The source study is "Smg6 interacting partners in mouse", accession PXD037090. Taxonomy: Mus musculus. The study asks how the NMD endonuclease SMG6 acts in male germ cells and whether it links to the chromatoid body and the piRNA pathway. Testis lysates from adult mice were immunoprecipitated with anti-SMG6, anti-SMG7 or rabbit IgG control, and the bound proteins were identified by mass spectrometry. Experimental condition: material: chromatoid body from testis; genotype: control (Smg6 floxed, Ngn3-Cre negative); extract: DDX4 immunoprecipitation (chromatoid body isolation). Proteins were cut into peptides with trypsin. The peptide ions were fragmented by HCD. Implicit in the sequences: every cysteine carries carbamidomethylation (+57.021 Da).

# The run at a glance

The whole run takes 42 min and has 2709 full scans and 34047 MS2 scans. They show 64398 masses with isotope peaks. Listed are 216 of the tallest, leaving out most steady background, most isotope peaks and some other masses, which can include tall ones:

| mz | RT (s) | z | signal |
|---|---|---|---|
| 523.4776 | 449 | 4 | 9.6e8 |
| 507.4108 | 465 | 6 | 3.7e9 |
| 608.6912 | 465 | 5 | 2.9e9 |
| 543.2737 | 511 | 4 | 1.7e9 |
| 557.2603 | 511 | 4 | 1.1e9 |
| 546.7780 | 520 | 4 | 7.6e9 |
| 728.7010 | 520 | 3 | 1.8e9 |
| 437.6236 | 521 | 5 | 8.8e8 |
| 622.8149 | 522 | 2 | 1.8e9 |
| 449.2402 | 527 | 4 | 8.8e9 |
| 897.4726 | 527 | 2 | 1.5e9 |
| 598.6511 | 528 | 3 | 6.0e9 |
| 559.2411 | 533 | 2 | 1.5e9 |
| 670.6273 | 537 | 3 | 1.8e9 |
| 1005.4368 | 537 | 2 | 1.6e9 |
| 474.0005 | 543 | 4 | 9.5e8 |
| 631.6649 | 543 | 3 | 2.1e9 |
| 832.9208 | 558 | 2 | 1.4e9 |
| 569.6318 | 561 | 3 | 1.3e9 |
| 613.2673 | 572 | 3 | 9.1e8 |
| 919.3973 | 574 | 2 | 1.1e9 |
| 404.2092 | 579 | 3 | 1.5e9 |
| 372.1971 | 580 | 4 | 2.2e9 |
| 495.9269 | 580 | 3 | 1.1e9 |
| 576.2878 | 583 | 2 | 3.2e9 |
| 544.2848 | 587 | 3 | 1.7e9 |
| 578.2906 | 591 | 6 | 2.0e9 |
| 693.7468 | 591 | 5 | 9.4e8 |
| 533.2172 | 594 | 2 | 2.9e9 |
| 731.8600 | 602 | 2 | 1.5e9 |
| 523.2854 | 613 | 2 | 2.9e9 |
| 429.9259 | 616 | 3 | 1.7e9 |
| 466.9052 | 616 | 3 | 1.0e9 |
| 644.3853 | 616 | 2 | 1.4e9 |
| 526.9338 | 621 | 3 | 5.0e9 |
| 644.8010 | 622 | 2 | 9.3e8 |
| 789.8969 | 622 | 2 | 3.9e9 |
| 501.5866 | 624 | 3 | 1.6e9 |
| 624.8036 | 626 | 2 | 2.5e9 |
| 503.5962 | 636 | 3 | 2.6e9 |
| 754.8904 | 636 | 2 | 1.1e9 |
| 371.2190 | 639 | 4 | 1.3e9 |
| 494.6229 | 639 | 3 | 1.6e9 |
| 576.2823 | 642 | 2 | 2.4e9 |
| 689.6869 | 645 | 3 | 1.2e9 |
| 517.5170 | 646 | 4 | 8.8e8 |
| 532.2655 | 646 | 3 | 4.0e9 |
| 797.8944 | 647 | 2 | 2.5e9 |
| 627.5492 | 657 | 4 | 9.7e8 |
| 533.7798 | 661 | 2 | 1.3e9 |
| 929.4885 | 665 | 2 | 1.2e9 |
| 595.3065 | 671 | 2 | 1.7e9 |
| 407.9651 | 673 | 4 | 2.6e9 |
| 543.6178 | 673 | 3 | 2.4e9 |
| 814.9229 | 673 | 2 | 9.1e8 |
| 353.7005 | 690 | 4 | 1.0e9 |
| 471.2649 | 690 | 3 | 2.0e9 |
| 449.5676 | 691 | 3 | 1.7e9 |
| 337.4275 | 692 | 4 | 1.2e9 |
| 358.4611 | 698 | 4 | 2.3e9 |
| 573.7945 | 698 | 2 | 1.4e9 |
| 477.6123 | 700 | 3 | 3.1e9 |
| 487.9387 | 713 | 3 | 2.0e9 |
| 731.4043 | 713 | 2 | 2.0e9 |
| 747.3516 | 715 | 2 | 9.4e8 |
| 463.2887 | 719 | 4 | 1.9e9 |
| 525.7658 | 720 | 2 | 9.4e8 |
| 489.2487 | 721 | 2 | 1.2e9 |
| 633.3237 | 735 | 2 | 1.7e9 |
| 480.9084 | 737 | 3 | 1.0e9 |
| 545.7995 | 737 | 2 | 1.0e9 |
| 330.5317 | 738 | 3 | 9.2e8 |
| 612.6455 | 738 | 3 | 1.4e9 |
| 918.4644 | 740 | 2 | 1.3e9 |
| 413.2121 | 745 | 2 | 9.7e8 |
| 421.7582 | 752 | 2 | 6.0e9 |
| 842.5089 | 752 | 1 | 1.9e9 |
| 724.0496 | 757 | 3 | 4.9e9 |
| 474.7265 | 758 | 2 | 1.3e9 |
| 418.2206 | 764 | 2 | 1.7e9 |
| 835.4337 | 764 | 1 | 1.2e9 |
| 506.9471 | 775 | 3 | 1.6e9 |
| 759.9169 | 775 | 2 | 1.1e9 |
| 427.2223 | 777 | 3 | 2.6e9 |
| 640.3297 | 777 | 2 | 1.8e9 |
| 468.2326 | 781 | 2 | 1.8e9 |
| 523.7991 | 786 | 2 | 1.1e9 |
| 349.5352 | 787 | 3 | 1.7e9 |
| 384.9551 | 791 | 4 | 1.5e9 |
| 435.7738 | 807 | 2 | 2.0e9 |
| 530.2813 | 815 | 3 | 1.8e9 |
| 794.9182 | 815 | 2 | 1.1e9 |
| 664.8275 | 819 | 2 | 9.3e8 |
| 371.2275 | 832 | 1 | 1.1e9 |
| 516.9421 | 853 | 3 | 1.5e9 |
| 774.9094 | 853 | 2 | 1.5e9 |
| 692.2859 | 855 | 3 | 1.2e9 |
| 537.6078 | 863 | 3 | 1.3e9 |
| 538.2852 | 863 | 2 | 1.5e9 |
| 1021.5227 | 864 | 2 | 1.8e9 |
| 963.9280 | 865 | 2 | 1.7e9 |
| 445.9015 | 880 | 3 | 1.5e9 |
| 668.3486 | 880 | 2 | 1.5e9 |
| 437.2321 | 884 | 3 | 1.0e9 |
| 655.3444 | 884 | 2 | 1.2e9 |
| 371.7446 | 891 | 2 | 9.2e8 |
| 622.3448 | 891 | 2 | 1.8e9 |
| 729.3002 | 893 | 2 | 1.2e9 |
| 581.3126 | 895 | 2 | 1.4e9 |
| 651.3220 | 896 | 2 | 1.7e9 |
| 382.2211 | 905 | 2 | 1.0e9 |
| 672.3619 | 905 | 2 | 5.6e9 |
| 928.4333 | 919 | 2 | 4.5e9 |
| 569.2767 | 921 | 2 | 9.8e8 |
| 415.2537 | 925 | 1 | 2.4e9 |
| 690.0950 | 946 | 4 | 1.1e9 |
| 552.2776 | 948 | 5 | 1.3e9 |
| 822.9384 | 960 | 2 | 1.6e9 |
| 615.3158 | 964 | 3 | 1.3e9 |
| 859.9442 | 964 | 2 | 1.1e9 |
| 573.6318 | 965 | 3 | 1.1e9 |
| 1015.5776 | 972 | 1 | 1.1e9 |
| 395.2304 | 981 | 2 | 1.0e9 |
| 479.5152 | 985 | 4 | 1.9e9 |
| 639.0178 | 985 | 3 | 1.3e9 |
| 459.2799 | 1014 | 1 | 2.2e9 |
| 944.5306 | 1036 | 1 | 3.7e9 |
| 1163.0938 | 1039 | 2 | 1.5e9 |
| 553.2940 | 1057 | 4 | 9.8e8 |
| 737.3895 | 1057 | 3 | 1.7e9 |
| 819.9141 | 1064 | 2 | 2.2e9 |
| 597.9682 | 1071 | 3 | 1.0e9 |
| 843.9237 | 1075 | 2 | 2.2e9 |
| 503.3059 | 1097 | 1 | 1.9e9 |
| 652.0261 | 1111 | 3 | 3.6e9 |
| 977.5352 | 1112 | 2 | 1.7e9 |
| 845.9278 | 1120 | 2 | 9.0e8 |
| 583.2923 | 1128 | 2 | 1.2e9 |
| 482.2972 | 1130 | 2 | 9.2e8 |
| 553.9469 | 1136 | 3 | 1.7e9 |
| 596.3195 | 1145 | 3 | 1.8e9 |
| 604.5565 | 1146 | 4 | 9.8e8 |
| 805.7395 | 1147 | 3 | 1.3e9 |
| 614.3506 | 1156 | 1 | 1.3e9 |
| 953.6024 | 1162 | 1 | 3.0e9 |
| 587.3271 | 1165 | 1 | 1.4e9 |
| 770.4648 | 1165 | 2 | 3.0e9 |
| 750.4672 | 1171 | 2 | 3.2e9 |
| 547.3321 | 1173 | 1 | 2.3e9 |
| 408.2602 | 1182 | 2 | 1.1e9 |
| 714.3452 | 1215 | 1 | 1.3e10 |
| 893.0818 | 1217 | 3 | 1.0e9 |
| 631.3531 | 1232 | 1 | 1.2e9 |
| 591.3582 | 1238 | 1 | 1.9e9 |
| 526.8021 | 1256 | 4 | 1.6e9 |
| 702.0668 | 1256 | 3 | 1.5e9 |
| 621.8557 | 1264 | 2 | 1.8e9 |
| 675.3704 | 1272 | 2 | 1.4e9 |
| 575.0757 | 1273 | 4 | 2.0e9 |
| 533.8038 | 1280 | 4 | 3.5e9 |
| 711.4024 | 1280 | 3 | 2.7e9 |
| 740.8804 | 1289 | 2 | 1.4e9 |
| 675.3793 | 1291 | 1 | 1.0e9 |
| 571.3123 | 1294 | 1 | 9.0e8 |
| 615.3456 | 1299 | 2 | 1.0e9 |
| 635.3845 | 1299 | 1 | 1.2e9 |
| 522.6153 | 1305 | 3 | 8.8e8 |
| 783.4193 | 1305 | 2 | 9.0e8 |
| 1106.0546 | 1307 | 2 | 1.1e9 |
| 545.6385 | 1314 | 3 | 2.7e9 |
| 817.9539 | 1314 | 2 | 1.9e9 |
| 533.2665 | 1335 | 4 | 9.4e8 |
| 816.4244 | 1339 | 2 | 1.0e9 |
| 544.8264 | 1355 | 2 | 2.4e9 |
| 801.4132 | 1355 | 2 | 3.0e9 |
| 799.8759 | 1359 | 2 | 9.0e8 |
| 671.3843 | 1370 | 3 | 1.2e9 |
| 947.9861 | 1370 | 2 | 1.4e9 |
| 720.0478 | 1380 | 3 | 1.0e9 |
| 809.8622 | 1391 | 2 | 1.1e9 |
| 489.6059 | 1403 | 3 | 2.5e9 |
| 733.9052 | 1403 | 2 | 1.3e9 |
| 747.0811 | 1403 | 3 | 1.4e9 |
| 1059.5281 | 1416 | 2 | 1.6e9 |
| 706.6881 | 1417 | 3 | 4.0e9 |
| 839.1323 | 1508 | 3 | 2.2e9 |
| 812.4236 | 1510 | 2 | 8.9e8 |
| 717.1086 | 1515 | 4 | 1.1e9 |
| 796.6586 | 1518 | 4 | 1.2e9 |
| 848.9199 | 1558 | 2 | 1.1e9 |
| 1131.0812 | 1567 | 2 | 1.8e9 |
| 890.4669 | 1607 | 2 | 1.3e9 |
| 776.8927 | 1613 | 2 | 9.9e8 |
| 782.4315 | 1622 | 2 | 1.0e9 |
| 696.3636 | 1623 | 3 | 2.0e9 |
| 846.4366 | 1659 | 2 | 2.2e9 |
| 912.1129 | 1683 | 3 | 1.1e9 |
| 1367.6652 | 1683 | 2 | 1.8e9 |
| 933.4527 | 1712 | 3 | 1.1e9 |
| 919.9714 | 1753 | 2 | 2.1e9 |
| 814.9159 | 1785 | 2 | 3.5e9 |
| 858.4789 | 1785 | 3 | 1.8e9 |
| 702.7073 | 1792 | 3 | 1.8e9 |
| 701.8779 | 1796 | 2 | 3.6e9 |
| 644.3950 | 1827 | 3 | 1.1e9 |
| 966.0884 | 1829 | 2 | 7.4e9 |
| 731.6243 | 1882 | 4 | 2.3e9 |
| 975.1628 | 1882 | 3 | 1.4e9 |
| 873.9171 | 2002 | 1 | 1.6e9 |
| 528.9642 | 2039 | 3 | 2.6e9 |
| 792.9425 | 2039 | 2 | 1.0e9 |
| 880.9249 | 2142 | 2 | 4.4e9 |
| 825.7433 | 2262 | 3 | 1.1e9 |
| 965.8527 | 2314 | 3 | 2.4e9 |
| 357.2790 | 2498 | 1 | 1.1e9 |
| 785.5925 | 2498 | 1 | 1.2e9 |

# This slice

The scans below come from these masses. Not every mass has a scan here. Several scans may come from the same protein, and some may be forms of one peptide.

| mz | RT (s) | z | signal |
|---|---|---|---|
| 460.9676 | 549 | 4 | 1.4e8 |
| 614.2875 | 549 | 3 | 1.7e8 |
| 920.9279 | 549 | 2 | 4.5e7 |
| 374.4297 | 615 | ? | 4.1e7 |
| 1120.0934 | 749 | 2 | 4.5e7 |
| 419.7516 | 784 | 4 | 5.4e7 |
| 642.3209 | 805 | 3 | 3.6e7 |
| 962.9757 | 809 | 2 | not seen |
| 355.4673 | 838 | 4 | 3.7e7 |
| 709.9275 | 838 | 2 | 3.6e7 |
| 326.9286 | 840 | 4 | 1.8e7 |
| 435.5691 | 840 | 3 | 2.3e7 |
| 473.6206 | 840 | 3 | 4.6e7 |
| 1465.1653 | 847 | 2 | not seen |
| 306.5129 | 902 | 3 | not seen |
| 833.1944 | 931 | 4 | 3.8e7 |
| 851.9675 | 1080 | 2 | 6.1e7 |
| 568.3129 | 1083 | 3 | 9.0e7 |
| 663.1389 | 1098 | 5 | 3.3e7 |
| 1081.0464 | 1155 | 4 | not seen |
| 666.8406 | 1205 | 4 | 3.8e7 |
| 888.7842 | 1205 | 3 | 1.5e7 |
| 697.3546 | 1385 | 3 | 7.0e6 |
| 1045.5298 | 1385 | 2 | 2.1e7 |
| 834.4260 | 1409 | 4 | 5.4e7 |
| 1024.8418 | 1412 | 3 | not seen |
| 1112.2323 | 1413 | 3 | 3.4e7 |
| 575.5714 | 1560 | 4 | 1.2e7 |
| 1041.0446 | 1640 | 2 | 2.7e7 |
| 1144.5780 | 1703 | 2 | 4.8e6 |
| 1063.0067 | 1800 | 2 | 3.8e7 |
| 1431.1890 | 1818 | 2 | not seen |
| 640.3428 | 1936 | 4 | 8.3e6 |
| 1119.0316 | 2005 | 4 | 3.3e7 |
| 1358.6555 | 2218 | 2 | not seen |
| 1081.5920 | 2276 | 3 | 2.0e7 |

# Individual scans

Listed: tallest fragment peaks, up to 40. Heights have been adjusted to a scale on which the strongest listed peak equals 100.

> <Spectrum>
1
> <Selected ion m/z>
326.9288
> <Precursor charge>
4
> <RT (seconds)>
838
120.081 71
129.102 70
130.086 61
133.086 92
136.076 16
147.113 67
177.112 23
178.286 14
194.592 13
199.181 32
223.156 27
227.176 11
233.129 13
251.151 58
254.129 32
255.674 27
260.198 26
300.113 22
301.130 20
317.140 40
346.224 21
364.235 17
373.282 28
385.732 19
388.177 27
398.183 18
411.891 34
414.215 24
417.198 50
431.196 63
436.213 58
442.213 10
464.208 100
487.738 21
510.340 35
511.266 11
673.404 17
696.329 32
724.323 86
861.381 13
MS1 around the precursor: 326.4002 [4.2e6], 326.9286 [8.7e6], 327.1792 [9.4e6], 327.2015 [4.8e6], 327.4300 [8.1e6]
Suggested sequence: ACRFPYHLIK, probability 99%
Peak labels:
- 464.21: internal CRF
- 120.08: imm. F
- 129.10: y1-18
- 147.11: y1
- 130.09: y1-17
- 510.34: y4
- 411.89: y9^3+
- 373.28: y3
- 255.67: y4^2+
- 388.18: b3
- 260.20: y2
- 414.22: internal YHL
- 385.73: y6^2+
- 398.18: b6^2+
- 673.40: y5
- 364.24: internal HLI
- 136.08: imm. Y
- 194.59: b3^2+
- 511.27: internal PYHL

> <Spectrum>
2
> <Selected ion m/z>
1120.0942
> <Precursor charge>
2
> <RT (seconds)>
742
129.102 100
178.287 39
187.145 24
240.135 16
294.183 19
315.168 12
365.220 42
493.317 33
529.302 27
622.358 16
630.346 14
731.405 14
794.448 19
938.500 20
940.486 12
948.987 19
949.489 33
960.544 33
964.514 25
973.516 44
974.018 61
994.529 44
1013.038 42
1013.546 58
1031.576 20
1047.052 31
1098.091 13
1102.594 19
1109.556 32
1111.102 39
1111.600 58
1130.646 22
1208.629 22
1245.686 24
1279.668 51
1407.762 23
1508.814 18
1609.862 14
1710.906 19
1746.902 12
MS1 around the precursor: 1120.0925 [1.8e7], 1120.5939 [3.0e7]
Suggested sequence: unknown

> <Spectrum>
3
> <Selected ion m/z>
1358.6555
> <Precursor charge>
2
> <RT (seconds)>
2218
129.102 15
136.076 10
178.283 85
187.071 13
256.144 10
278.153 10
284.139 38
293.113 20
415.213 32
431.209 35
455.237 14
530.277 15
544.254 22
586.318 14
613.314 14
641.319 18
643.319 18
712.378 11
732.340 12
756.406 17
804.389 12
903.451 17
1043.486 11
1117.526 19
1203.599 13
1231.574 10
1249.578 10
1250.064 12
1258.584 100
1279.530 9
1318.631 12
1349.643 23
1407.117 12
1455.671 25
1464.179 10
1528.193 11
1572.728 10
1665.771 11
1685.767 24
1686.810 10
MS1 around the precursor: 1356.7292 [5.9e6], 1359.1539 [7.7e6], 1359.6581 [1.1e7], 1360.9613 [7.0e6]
Suggested sequence: SIPWFVSDVTEHDFNWIVEHMK, probability 90%
Peak labels:
- 1258.58: y20^2+
- 284.14: internal PW
- 431.21: internal PWF
- 415.21: y3
- 1455.67: y11
- 1685.77: y13
- 1349.64: p-18^2+
- 544.25: y4
- 643.32: y5
- 756.41: y6
- 530.28: internal PWFV
- 129.10: y1-18
- 613.31: b5-18
- 1203.60: y9
- 1250.06: y20-17^2+
- 1318.63: y10
- 712.38: b6-18
- 1043.49: y17^2+
- 256.14: internal PW-28
- 1249.58: y20-18^2+
- 278.15: y2

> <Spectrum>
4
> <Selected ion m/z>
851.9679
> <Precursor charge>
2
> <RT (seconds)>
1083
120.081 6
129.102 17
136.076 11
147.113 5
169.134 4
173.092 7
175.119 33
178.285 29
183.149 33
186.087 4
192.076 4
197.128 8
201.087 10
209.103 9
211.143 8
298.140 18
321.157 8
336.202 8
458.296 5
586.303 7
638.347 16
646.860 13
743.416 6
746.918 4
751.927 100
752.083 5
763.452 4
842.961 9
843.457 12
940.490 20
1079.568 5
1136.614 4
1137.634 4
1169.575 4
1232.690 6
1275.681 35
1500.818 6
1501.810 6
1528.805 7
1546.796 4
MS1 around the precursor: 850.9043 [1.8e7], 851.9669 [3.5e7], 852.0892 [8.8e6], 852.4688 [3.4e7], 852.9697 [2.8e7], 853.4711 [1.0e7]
Suggested sequence: AEPIPVRPYIASAYR, probability 90%
Peak labels:
- 751.93: y13^2+
- 1275.68: y11-17
- 175.12: y1
- 183.15: internal PI-28
- 940.49: y8
- 298.14: b3
- 638.35: y11-17^2+
- 646.86: y11^2+
- 843.46: p-17^2+
- 136.08: imm. Y
- 201.09: b2
- 842.96: p-18^2+
- 211.14: internal PI
- 321.16: y2-17
- 197.13: internal PV
- 173.09: a2
- 1528.81: b14
- 743.42: y13-17^2+
- 1501.81: a14 M+1
- 1500.82: a14
- 1079.57: y9-17
- 763.45: b7
- 169.13: internal PV-28

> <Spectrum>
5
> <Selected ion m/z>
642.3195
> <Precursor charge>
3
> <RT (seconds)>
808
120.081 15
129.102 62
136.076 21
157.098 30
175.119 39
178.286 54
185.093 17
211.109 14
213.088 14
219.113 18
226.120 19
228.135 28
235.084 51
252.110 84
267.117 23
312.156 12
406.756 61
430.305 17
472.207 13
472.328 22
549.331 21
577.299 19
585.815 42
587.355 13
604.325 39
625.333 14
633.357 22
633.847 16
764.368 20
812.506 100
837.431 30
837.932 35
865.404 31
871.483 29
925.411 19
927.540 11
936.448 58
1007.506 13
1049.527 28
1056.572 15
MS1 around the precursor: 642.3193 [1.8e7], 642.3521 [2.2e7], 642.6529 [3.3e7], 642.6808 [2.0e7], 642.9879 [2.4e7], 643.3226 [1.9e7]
Suggested sequence: NHPDVANKLATCPFNAR, probability 90%
Peak labels:
- 252.11: b2
- 936.45: y8
- 235.08: b2-17
- 175.12: y1
- 604.33: y5
- 837.93: y15^2+ M+1
- 865.40: y7
- 837.43: y15^2+
- 1049.53: y9
- 120.08: imm. F
- 625.33: internal PDVANK
- 312.16: internal PDV

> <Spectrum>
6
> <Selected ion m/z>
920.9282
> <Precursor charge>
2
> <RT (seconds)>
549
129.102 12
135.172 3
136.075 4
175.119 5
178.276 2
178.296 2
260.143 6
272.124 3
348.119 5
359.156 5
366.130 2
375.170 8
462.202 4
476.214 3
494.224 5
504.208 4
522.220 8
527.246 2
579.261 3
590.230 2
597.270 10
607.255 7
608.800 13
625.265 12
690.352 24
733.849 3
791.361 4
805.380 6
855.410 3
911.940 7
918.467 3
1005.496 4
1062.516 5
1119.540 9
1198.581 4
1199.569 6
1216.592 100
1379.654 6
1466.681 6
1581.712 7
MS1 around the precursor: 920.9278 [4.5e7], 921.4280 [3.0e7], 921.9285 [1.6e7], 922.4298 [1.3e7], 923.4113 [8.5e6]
Suggested sequence: MKDSYPGGSIDSGNKER, probability 99%
Peak labels:
- 1216.59: y12
- 690.35: y6
- 608.80: y12^2+
- 625.27: b5
- 597.27: a5
- 1119.54: y11
- 375.17: b3
- 1581.71: y15
- 607.26: b5-18
- 1379.65: y13
- 1466.68: y14
- 805.38: y7
- 1199.57: y12-17
- 260.14: b2
- 175.12: y1
- 494.22: internal KDSY
- 348.12: internal DSY-18
- 1062.52: y10
- 1198.58: y12-18
- 136.08: imm. Y
- 462.20: b4
- 1005.50: y9
- 791.36: y15^2+
- 855.41: y16^2+
- 918.47: y8
- 733.85: y14^2+
- 527.25: internal PGGSID
- 366.13: internal DSY

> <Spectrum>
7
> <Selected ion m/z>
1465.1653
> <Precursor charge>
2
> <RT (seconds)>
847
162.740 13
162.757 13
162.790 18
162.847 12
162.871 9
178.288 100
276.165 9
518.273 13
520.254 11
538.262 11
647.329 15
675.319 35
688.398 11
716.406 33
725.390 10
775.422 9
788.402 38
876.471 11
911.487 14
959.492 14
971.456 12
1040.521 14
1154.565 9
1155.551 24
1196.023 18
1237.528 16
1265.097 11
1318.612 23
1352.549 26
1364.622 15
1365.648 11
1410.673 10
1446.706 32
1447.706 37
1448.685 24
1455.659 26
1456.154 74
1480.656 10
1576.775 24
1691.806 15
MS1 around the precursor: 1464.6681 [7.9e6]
Suggested sequence: AEISHHISSCDDKSCIEQDVVNQTR isolated at M+1, probability 90%
Peak labels:
- 1456.15: p-17^2+
- 788.40: b7
- 675.32: b6
- 716.41: y6
- 1352.55: b12
- 1455.66: p-18^2+
- 1448.69: y12
- 1576.78: y13
- 1196.02: y20^2+
- 1237.53: b11
- 1364.62: y23^2+
- 647.33: a6
- 1691.81: y14
- 959.49: y8
- 518.27: y4
- 520.25: b5-18
- 538.26: b5
- 1480.66: b13
- 276.17: y2

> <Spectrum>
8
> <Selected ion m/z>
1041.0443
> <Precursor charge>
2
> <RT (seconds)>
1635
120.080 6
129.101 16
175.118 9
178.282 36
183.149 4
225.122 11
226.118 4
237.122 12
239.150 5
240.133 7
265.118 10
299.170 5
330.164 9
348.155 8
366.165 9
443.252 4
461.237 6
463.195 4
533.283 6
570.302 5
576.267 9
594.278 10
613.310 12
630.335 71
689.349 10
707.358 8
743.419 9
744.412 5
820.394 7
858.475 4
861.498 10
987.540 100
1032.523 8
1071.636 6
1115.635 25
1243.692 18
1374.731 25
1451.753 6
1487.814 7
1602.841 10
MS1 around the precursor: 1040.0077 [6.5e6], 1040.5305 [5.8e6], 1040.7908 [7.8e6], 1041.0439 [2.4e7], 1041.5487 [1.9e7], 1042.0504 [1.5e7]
Suggested sequence: TYTLDLMQKPFLPPNFR, probability 99%
Peak labels:
- 987.54: y8
- 630.34: y5
- 1115.64: y9
- 1374.73: y11
- 1243.69: y10
- 613.31: y5-17
- 237.12: a2
- 265.12: b2
- 689.35: b6-18
- 1602.84: y13
- 594.28: b5
- 576.27: b5-18
- 743.42: y6
- 330.16: internal TLD
- 366.17: b3
- 175.12: y1
- 707.36: b6
- 348.16: b3-18
- 820.39: b7-18
- 1487.81: y12
- 533.28: y4
- 120.08: imm. F
- 1451.75: b12
- 461.24: b4-18
- 744.41: y12^2+
- 858.48: y14^2+
- 443.25: internal TLDL

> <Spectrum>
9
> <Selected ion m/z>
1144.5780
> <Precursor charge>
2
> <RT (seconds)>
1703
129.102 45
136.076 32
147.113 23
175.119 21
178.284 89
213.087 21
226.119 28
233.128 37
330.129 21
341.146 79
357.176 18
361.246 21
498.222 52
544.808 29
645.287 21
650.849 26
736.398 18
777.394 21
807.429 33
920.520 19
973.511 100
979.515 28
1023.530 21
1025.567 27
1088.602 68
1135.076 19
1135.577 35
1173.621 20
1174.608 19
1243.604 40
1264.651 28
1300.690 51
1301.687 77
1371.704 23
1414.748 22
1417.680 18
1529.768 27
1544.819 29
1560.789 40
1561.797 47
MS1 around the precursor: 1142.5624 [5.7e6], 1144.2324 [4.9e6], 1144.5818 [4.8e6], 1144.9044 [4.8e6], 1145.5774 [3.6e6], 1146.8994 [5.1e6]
Suggested sequence: unidentified

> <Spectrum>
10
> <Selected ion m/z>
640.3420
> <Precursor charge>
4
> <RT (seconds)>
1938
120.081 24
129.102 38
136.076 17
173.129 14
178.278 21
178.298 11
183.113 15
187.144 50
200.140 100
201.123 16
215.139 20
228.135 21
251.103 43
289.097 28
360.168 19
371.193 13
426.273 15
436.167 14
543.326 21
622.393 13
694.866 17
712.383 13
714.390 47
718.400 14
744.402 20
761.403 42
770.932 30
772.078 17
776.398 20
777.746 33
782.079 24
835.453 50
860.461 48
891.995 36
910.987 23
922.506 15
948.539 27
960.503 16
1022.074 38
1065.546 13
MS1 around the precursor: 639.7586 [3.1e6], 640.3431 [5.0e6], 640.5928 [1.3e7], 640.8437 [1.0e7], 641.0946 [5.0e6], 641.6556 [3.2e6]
Suggested sequence: NICQFLIEIGLAKDDQLKVHGF, probability 90%
Peak labels:
- 200.14: a2
- 835.45: y15^2+
- 714.39: y13^2+
- 1022.07: y18^2+
- 892.00: y16^2+
- 777.75: y20^3+
- 770.93: y14^2+
- 289.10: internal CQ
- 948.54: y17^2+
- 120.08: imm. F
- 228.14: b2
- 360.17: y3
- 436.17: internal CQF

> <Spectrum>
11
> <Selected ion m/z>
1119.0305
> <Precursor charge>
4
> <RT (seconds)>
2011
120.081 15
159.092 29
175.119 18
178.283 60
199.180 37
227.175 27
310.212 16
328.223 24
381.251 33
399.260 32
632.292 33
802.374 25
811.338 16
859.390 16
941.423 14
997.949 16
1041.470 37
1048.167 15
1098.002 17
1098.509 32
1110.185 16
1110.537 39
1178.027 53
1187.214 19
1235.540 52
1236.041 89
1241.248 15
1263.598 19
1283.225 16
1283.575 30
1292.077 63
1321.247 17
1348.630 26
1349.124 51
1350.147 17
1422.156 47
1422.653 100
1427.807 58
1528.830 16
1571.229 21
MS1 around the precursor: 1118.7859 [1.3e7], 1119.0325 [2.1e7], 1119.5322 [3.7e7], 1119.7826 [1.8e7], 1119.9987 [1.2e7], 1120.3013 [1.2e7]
Suggested sequence: LLTALNECTEWGQIFILDCLSNYNPKDDREAQSICER isolated at M+1, probability 90%
Peak labels:
- 1422.65: y23^2+ M+1
- 1236.04: y20^2+ M+1
- 1292.08: y21^2+
- 1178.03: y19^2+
- 1235.54: y20^2+
- 1349.12: y22^2+ M+1
- 1422.16: y23^2+
- 199.18: a2
- 1041.47: y17^2+
- 632.29: y10^2+
- 381.25: b4-18
- 1098.51: y18^2+ M+1
- 399.26: b4
- 1283.58: y21-17^2+
- 159.09: imm. W
- 227.18: b2
- 1348.63: y22^2+
- 802.37: y13^2+
- 328.22: b3
- 1571.23: y26^2+
- 175.12: y1
- 1098.00: y18^2+
- 310.21: b3-18
- 997.95: y16^2+
- 859.39: y14^2+
- 120.08: imm. F

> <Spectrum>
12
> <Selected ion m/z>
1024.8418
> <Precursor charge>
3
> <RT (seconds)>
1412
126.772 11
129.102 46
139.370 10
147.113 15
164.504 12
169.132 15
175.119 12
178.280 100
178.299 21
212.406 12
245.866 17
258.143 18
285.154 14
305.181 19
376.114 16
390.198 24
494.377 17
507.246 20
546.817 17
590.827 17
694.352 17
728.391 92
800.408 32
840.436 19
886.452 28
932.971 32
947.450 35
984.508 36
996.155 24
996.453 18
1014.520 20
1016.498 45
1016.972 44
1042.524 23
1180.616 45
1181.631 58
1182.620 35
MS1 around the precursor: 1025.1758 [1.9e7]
Suggested sequence: QIIRDMEKLDEMEFNPVQQPQLNEK, probability 90%
Peak labels:
- 728.39: y6
- 129.10: y1-18
- 1180.62: y10
- 984.51: y8
- 886.45: b7
- 390.20: y3
- 1014.52: b8
- 258.14: y2-18
- 590.83: y10^2+
- 376.11: internal DME
- 147.11: y1

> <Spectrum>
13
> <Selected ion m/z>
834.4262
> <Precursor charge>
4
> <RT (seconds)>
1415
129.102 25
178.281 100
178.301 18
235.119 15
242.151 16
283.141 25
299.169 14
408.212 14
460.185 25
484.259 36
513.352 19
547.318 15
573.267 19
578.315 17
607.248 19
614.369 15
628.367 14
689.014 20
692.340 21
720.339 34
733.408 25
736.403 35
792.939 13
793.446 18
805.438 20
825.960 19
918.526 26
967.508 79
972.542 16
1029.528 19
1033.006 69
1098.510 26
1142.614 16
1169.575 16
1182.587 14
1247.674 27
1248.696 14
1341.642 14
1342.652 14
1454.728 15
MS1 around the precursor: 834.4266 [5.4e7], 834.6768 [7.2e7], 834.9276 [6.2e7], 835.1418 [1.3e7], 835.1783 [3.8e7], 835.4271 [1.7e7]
Suggested sequence: TLKCELQVGLQPGQAEQLTASDPHWLTTGR, probability 90%
Peak labels:
- 967.51: y8
- 1033.01: y19^2+
- 484.26: y8^2+
- 283.14: internal QPG
- 733.41: y6
- 689.01: y19^3+
- 1029.53: b9
- 1169.58: y10
- 1142.61: b10
- 547.32: y5
- 1454.73: y13
- 1342.65: y12 M+1
- 299.17: internal GLQ
- 1341.64: y12

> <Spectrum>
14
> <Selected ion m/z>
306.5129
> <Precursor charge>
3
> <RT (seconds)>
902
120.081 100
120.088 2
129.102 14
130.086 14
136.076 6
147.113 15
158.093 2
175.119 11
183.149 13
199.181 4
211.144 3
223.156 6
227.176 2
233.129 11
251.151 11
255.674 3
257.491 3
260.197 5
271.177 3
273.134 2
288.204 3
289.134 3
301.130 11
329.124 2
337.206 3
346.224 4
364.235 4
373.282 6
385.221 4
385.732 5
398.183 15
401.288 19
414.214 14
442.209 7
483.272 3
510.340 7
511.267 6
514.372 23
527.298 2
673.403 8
Against scan 1, this peptide measures about 387.17 Da lighter. The peaks in common include that scan's y1, y2, y3, y4, y4^2+, y5 and y6^2+.
Suggested sequence: FPYHLIK, probability 99%
Peak labels:
- 120.08: imm. F
- 147.11: y1
- 398.18: internal PYH
- 414.21: internal YHL
- 130.09: y1-17
- 129.10: y1-18
- 301.13: internal YH
- 251.15: internal HL
- 673.40: y5
- 510.34: y4
- 136.08: imm. Y
- 511.27: internal PYHL
- 373.28: y3
- 223.16: internal HL-28
- 260.20: y2
- 385.73: y6^2+
- 199.18: internal LI-28
- 364.24: internal HLI
- 337.21: y5^2+
- 257.49: y6^3+
- 255.67: y4^2+
- 227.18: internal LI
- 527.30: internal YHLI
- 273.13: internal YH-28

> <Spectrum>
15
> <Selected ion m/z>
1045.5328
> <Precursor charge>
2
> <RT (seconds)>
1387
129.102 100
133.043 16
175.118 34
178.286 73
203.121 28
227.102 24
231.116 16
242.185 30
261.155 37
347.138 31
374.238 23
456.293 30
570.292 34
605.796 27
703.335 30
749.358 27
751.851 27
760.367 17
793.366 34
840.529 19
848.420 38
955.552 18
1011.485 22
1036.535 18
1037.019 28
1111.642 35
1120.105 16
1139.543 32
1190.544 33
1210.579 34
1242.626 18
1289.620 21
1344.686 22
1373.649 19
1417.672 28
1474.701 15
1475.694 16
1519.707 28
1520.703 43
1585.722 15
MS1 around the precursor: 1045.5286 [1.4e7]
Suggested sequence: APEVSQHVYQAYETILKN, probability 99%
Peak labels:
- 848.42: b8
- 261.16: y2
- 1210.58: b11
- 793.37: b14-18^2+
- 1139.54: b10
- 1037.02: p-17^2+
- 605.80: b11^2+
- 751.85: b13^2+
- 749.36: b7
- 374.24: y3
- 1011.49: b9
- 1373.65: b12
- 1242.63: y10
- 1036.54: p-18^2+
- 1585.72: b14-18

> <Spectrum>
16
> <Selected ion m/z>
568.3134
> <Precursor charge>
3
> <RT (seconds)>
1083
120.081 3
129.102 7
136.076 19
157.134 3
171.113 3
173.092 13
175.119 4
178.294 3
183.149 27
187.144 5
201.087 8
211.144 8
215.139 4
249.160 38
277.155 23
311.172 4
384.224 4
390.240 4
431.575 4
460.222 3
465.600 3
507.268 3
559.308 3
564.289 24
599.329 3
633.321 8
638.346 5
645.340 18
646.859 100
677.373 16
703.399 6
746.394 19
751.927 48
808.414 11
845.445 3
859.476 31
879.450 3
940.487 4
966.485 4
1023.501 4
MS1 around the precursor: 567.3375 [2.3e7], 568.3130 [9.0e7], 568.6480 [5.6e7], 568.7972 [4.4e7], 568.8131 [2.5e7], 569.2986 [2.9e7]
Same neutral mass as scan 4, in a different charge state and at about the same time. Recurring here: scan 4's b2, y1, y8, y11^2+ and y13^2+.
Suggested sequence: AEPIPVRPYIASAYR, probability 90%
Peak labels:
- 646.86: y11^2+
- 751.93: y13^2+
- 249.16: internal YI-28
- 183.15: internal PI-28
- 277.16: internal YI
- 136.08: imm. Y
- 173.09: a2
- 201.09: b2
- 211.14: internal PI
- 703.40: y12^2+
- 638.35: y11-17^2+
- 175.12: y1
- 940.49: y8
Probable co-eluting peptide: LGSAMIGGFAGR (2+), giving b2 171.11, b5 460.22, y5 507.27, y6 564.29, y7 677.37, y8 808.41, y9 879.45, y10 966.49, y11 1023.50

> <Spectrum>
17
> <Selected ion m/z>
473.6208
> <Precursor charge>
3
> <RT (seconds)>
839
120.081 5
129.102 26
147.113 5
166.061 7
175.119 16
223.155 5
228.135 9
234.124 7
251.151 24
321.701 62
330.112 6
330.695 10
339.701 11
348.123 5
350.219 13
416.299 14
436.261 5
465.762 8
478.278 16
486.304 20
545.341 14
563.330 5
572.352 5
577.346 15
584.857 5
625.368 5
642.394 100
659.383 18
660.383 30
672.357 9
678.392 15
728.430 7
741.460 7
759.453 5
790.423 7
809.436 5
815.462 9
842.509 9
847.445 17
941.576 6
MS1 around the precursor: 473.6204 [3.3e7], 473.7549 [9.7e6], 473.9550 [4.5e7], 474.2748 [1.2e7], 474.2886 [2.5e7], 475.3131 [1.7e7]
Suggested sequence: LHVQVTVPEKIR, probability 99%
Peak labels:
- 642.39: y5
- 321.70: y5^2+
- 660.38: b6-18
- 251.15: b2
- 175.12: y1
- 478.28: b4
- 577.35: b5
- 678.39: b6
- 545.34: y4
- 416.30: y3
- 350.22: b3
- 339.70: b6^2+
- 330.70: b6-18^2+
- 228.14: internal VQ
- 842.51: y7
- 741.46: y6
- 941.58: y8
- 223.16: a2
- 584.86: y10^2+
- 625.37: y5-17
- 759.45: b7-18

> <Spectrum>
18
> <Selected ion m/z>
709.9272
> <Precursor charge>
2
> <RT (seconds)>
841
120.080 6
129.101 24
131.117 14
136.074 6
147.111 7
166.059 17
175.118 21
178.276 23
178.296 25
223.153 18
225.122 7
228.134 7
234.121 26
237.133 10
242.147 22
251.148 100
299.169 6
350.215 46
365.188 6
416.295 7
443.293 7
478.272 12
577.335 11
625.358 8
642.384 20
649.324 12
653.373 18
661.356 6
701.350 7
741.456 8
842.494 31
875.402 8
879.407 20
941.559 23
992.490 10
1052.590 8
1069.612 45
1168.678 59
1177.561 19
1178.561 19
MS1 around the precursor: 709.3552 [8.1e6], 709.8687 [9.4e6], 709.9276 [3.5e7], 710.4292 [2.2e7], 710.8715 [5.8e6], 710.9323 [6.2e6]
The same neutral mass as scan 17, at another charge and at about the same time. Shared peaks include scan 17's b4, b5, y1, y3, y5, y6, y7 and y8.
Suggested sequence: LHVQVTVPEKIR, probability 99%
Peak labels:
- 251.15: b2
- 1168.68: y10
- 350.22: b3
- 1069.61: y9
- 842.49: y7
- 941.56: y8
- 175.12: y1
- 642.38: y5
- 653.37: y11^2+
- 223.15: a2
- 478.27: b4
- 577.34: b5
- 237.13: internal HV
- 741.46: y6
- 625.36: y5-17
- 1052.59: y9-17
- 416.30: y3
- 228.13: internal VQ
- 365.19: internal HVQ
- 661.36: b6-17

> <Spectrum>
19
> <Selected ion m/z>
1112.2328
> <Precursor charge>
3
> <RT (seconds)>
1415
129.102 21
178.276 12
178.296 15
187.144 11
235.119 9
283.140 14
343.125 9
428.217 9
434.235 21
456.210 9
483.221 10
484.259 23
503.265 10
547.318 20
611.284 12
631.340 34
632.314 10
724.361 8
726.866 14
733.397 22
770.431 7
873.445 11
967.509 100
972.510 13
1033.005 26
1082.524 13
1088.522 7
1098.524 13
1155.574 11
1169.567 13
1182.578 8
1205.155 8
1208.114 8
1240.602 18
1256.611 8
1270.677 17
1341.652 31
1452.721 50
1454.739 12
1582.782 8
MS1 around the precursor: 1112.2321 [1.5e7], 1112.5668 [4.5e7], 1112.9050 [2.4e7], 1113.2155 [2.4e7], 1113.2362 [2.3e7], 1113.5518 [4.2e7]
The same neutral mass as scan 13, at another charge and at about the same time. The peaks in common include scan 13's y5, y6, y8, y8^2+, y10, y12, y13 and y19^2+.
Suggested sequence: TLKCELQVGLQPGQAEQLTASDPHWLTTGR, probability 99%
Peak labels:
- 967.51: y8
- 1341.65: y12
- 1033.01: y19^2+
- 484.26: y8^2+
- 733.40: y6
- 434.24: y4
- 547.32: y5
- 1240.60: y11
- 1270.68: b11
- 283.14: internal QPG
- 972.51: b8
- 1082.52: y9
- 1169.57: y10
- 1454.74: y13
- 187.14: a2
- 873.45: b7
- 483.22: internal PGQAE
- 503.27: b4
- 428.22: b7-18^2+
- 235.12: internal PH
- 1582.78: y14
- 1088.52: y20-17^2+

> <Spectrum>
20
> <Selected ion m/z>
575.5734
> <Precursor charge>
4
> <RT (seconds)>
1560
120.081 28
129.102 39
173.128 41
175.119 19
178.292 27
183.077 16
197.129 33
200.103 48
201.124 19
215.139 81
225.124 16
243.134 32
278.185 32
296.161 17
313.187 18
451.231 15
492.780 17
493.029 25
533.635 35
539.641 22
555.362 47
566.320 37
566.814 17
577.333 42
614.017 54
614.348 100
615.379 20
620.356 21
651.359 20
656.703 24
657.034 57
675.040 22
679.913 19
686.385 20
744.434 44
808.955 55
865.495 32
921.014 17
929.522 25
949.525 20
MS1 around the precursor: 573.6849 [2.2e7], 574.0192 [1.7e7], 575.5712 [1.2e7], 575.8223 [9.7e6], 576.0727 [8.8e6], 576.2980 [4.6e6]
Suggested sequence: ELAQQIEEETIKFGKPLGIR, probability 90%
Peak labels:
- 215.14: a2
- 808.96: y14^2+
- 200.10: internal AQ
- 555.36: y5
- 744.43: y13^2+
- 577.33: y15^3+
- 278.19: y5^2+
- 243.13: b2
- 865.50: y15^2+
- 120.08: imm. F
- 929.52: y16^2+
- 539.64: y14^3+
- 686.39: y18^3+
- 679.91: y12^2+
- 175.12: y1
- 313.19: internal LAQ
- 296.16: b3-18
- 921.01: y16-17^2+
- 225.12: b2-18

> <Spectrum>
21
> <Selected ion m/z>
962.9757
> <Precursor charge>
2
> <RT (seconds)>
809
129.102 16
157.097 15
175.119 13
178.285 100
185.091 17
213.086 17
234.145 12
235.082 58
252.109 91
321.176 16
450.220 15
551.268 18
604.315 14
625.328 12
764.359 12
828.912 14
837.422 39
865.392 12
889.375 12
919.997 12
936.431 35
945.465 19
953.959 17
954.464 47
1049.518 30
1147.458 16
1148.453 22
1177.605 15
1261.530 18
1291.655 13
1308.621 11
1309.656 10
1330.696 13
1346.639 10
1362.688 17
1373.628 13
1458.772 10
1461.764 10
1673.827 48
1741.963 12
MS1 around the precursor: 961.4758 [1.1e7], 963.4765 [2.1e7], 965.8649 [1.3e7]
The same neutral mass as scan 5, in a different charge state and at about the same time. The peaks in common include scan 5's b2, y1, y5, y7, y8, y9 and y15^2+.
Suggested sequence: NHPDVANKLATCPFNAR, probability 99%
Peak labels:
- 252.11: b2
- 235.08: b2-17
- 1673.83: y15
- 954.46: p-17^2+
- 837.42: y15^2+
- 936.43: y8
- 1049.52: y9
- 185.09: internal PD-28
- 1362.69: y12
- 953.96: p-18^2+
- 213.09: internal PD
- 1177.61: y10
- 828.91: y15-17^2+
- 604.32: y5
- 1291.66: y11
- 175.12: y1
- 625.33: internal PDVANK
- 764.36: y6
- 865.39: y7
- 1461.76: y13

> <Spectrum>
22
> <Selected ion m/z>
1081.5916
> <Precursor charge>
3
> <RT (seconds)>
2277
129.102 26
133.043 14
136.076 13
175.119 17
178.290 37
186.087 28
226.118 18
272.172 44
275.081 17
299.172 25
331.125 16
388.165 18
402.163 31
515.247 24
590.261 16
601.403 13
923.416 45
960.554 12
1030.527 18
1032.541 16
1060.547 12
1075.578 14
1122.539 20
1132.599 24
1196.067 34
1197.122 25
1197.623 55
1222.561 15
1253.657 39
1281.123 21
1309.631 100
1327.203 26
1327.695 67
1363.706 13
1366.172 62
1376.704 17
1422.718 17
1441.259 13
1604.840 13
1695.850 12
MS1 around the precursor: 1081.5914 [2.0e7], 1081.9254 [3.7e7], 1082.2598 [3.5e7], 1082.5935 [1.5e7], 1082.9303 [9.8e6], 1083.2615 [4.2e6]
Suggested sequence: ANIINCLQDLKPFILINDTESLWALLSK, probability 60%
Peak labels:
- 186.09: b2
- 129.10: y1-18
- 299.17: b3
- 1376.70: y12
- 133.04: imm. C(cam)
- 1075.58: p-18^3+
- 1363.71: b12-17

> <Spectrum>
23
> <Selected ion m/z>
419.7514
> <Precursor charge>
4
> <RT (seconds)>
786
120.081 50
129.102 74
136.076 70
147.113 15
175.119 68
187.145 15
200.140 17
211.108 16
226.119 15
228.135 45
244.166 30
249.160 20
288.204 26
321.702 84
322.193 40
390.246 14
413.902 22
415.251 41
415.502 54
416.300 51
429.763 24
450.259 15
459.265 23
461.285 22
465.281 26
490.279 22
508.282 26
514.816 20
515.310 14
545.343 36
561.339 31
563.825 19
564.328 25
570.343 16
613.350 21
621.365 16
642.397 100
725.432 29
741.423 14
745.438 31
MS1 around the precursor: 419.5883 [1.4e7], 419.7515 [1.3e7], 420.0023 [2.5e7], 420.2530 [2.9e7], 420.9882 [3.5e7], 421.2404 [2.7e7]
Relative to scan 17, this peptide measures about 257.14 Da heavier. Shared peaks include that scan's y1, y3, y4, y5 and y5^2+.
Suggested sequence: EKLHVQVTVPEKIR, probability 90%
Peak labels:
- 642.40: y5
- 321.70: y5^2+
- 175.12: y1
- 415.50: p-18^4+ M+1
- 416.30: y3
- 228.14: internal VQ
- 415.25: p-18^4+
- 545.34: y4
- 288.20: y2
- 459.27: b8-18^2+
- 490.28: b4-18
- 200.14: y3-17^2+

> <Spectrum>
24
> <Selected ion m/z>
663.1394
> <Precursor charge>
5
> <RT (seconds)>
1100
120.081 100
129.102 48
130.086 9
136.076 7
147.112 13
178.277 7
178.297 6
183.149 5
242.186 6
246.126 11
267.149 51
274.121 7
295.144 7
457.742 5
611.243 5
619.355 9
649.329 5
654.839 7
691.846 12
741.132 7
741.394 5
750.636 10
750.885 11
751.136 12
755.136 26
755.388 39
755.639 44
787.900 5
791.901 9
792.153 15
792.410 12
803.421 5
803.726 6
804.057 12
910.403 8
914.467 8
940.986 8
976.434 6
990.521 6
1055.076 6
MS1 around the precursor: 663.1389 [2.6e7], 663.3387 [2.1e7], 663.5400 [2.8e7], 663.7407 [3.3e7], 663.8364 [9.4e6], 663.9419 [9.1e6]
Suggested sequence: FFGTEDHAWIKVEQLKPYHAHKEEMIK, probability 90%
Peak labels:
- 120.08: imm. F
- 267.15: a2
- 129.10: y1-18
- 147.11: y1
- 691.85: y11^2+
- 130.09: y1-17
- 914.47: y7
- 940.99: y15^2+
- 295.14: b2
- 136.08: imm. Y
- 242.19: y2-18
- 990.52: y16^2+
- 457.74: y7^2+

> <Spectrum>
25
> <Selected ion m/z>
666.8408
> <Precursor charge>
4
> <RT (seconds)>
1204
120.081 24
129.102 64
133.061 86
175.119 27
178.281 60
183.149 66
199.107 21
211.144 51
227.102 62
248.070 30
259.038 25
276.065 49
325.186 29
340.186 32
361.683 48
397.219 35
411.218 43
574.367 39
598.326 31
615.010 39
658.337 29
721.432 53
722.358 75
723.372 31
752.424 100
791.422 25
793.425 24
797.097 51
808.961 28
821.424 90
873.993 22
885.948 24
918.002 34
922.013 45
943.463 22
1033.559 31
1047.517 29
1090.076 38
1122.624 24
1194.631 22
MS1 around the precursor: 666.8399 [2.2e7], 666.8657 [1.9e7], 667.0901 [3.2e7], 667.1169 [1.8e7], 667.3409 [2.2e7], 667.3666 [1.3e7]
Suggested sequence: DCPLNTEAASNKLQSSNIFTVAKR, probability 90%
Peak labels:
- 721.43: y6
- 797.10: y22^3+
- 276.07: b2
- 574.37: y5
- 1090.08: y20^2+
- 918.00: y17^2+
- 248.07: a2
- 325.19: internal PLN
- 175.12: y1
- 120.08: imm. F
- 1122.62: y10

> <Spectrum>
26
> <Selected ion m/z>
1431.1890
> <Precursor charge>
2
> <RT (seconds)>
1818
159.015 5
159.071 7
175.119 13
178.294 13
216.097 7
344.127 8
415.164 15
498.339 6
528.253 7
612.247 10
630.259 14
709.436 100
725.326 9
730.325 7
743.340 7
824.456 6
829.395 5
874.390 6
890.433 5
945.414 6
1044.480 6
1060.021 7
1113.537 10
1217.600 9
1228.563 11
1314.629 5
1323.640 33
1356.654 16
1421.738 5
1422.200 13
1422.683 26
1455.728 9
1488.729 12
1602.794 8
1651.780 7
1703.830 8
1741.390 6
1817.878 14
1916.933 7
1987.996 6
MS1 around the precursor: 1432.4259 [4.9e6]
Suggested sequence: SQPDMAIMAVNTFVKDCEDPNPLIR, probability 99%
Peak labels:
- 709.44: y6
- 1323.64: y23^2+
- 1422.68: p-17^2+
- 1356.65: y11
- 415.16: internal PDMA
- 1817.88: y15
- 630.26: b6
- 175.12: y1
- 1228.56: y10
- 1113.54: y9
- 612.25: b6-18
- 725.33: b7-18
- 1217.60: y21^2+
- 1455.73: y12
- 344.13: internal PDM
- 1602.79: y13
- 1703.83: y14
- 743.34: b7
- 1916.93: y16
- 216.10: b2
- 1060.02: y18^2+
- 874.39: b8
- 945.41: b9
- 1044.48: b10
- 1988.00: y17
- 824.46: y7
- 498.34: y4
- 1314.63: y23-18^2+

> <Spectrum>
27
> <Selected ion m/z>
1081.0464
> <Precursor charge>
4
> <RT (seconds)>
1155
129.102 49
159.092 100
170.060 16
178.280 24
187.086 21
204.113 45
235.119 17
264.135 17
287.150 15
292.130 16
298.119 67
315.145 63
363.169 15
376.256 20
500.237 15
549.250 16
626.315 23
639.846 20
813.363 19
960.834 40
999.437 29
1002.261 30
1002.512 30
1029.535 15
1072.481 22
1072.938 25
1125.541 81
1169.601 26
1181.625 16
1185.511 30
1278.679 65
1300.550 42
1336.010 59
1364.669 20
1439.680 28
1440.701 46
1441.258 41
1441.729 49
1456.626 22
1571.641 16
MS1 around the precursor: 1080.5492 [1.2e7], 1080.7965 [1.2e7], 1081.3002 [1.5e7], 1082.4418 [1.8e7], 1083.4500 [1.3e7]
Suggested sequence: WQPTATEPVKDADPHFHHFLLSQTEKPAVCYQAITKK isolated at M+2, probability 45%; or WQPTATEPVKDADPHFHHFLLSQ(+0.98)TEKPAVCYQAITKK isolated at M+1, probability 15%
Peak labels (top candidate):
- 159.09: imm. W
- 298.12: b2-17
- 1278.68: y11
- 315.15: b2
- 129.10: y1-18
- 960.83: y24^3+
- 1439.68: b13
- 626.32: internal PVKDAD
- 376.26: y3
- 639.85: y11^2+
- 1181.63: y10
- 363.17: internal YQA
- 500.24: internal PTATE
- 287.15: a2

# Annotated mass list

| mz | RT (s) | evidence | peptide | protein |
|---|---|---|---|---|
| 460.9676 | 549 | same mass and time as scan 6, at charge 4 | MKDSYPGGSIDSGNKER | Adam2 |
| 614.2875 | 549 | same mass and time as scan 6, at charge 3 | MKDSYPGGSIDSGNKER | Adam2 |
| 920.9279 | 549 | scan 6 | MKDSYPGGSIDSGNKER | Adam2 |
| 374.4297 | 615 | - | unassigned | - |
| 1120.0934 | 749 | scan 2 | unassigned | - |
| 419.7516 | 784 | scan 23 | EKLHVQVTVPEKIR | Adam2 |
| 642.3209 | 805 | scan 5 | NHPDVANKLATCPFNAR | Gtsf1 |
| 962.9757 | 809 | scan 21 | NHPDVANKLATCPFNAR | Gtsf1 |
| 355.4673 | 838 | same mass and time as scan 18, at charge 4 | LHVQVTVPEKIR | Adam2 |
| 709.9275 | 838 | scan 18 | LHVQVTVPEKIR | Adam2 |
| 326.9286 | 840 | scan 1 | ACRFPYHLIK | Gtsf1 |
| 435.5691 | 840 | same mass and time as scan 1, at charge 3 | ACRFPYHLIK | Gtsf1 |
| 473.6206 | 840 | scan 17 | LHVQVTVPEKIR | Adam2 |
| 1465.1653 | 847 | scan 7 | AEISHHISSCDDKSCIEQDVVNQTR isolated at M+1 | Gtsf1 |
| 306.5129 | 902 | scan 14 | FPYHLIK | Gtsf1 |
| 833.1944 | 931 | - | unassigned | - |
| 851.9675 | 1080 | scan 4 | AEPIPVRPYIASAYR | Adam2 |
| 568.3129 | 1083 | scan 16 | AEPIPVRPYIASAYR | Adam2 |
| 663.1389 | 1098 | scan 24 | FFGTEDHAWIKVEQLKPYHAHKEEMIK | Glyr1 |
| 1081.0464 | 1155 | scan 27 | WQPTATEPVKDADPHFHHFLLSQTEKPAVCYQAITKK isolated at M+2 (only a guess) | Glyr1, if the peptide is right |
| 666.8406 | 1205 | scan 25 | DCPLNTEAASNKLQSSNIFTVAKR | Ap1b1 |
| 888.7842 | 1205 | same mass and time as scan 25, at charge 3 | DCPLNTEAASNKLQSSNIFTVAKR | Ap1b1 |
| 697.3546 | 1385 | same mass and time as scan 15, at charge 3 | APEVSQHVYQAYETILKN | Ap1b1 |
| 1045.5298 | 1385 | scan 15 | APEVSQHVYQAYETILKN | Ap1b1 |
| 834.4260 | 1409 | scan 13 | TLKCELQVGLQPGQAEQLTASDPHWLTTGR | Armt1 |
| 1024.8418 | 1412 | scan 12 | QIIRDMEKLDEMEFNPVQQPQLNEK | Wbp11 |
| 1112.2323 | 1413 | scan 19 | TLKCELQVGLQPGQAEQLTASDPHWLTTGR | Armt1 |
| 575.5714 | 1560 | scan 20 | ELAQQIEEETIKFGKPLGIR | Ddx23 |
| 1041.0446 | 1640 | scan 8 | TYTLDLMQKPFLPPNFR | Adam2 |
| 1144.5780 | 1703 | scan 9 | unassigned | - |
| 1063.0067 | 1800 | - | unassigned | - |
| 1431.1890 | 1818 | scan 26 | SQPDMAIMAVNTFVKDCEDPNPLIR | Ap1b1 |
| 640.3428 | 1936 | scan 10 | NICQFLIEIGLAKDDQLKVHGF | Eif1 |
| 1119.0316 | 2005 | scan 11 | LLTALNECTEWGQIFILDCLSNYNPKDDREAQSICER isolated at M+1 | Ap2b1 |
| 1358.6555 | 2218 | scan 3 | SIPWFVSDVTEHDFNWIVEHMK | Armt1 |
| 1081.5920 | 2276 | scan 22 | ANIINCLQDLKPFILINDTESLWALLSK (uncertain) | Armt1, if the peptide is right |

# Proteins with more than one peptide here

- Scans 1, 5, 7, 14 and 21: 4 peptides of Gametocyte-specific factor 1 (Gtsf1, Q9DAN6). These scans cover residues 27-36, 40-56 and 62-86 of its 167 residues.
- Scans 3, 13 and 19: 2 peptides of Damage-control phosphatase ARMT1 (Armt1, A6H630). These scans cover residues 282-303 and 400-429 of its 439 residues. Scan 22 may belong here too.
- Scans 4, 6, 8, 16, 17, 18 and 23: 5 peptides of Disintegrin and metalloproteinase domain-containing protein 2 (Adam2, Q60718). These scans cover residues 27-40, 61-77 and 650-681 of its 735 residues.
- Scans 15, 25 and 26: 3 peptides of AP-1 complex subunit beta-1 (Ap1b1, O35643). These scans cover residues 79-103, 862-885 and 926-943 of its 943 residues.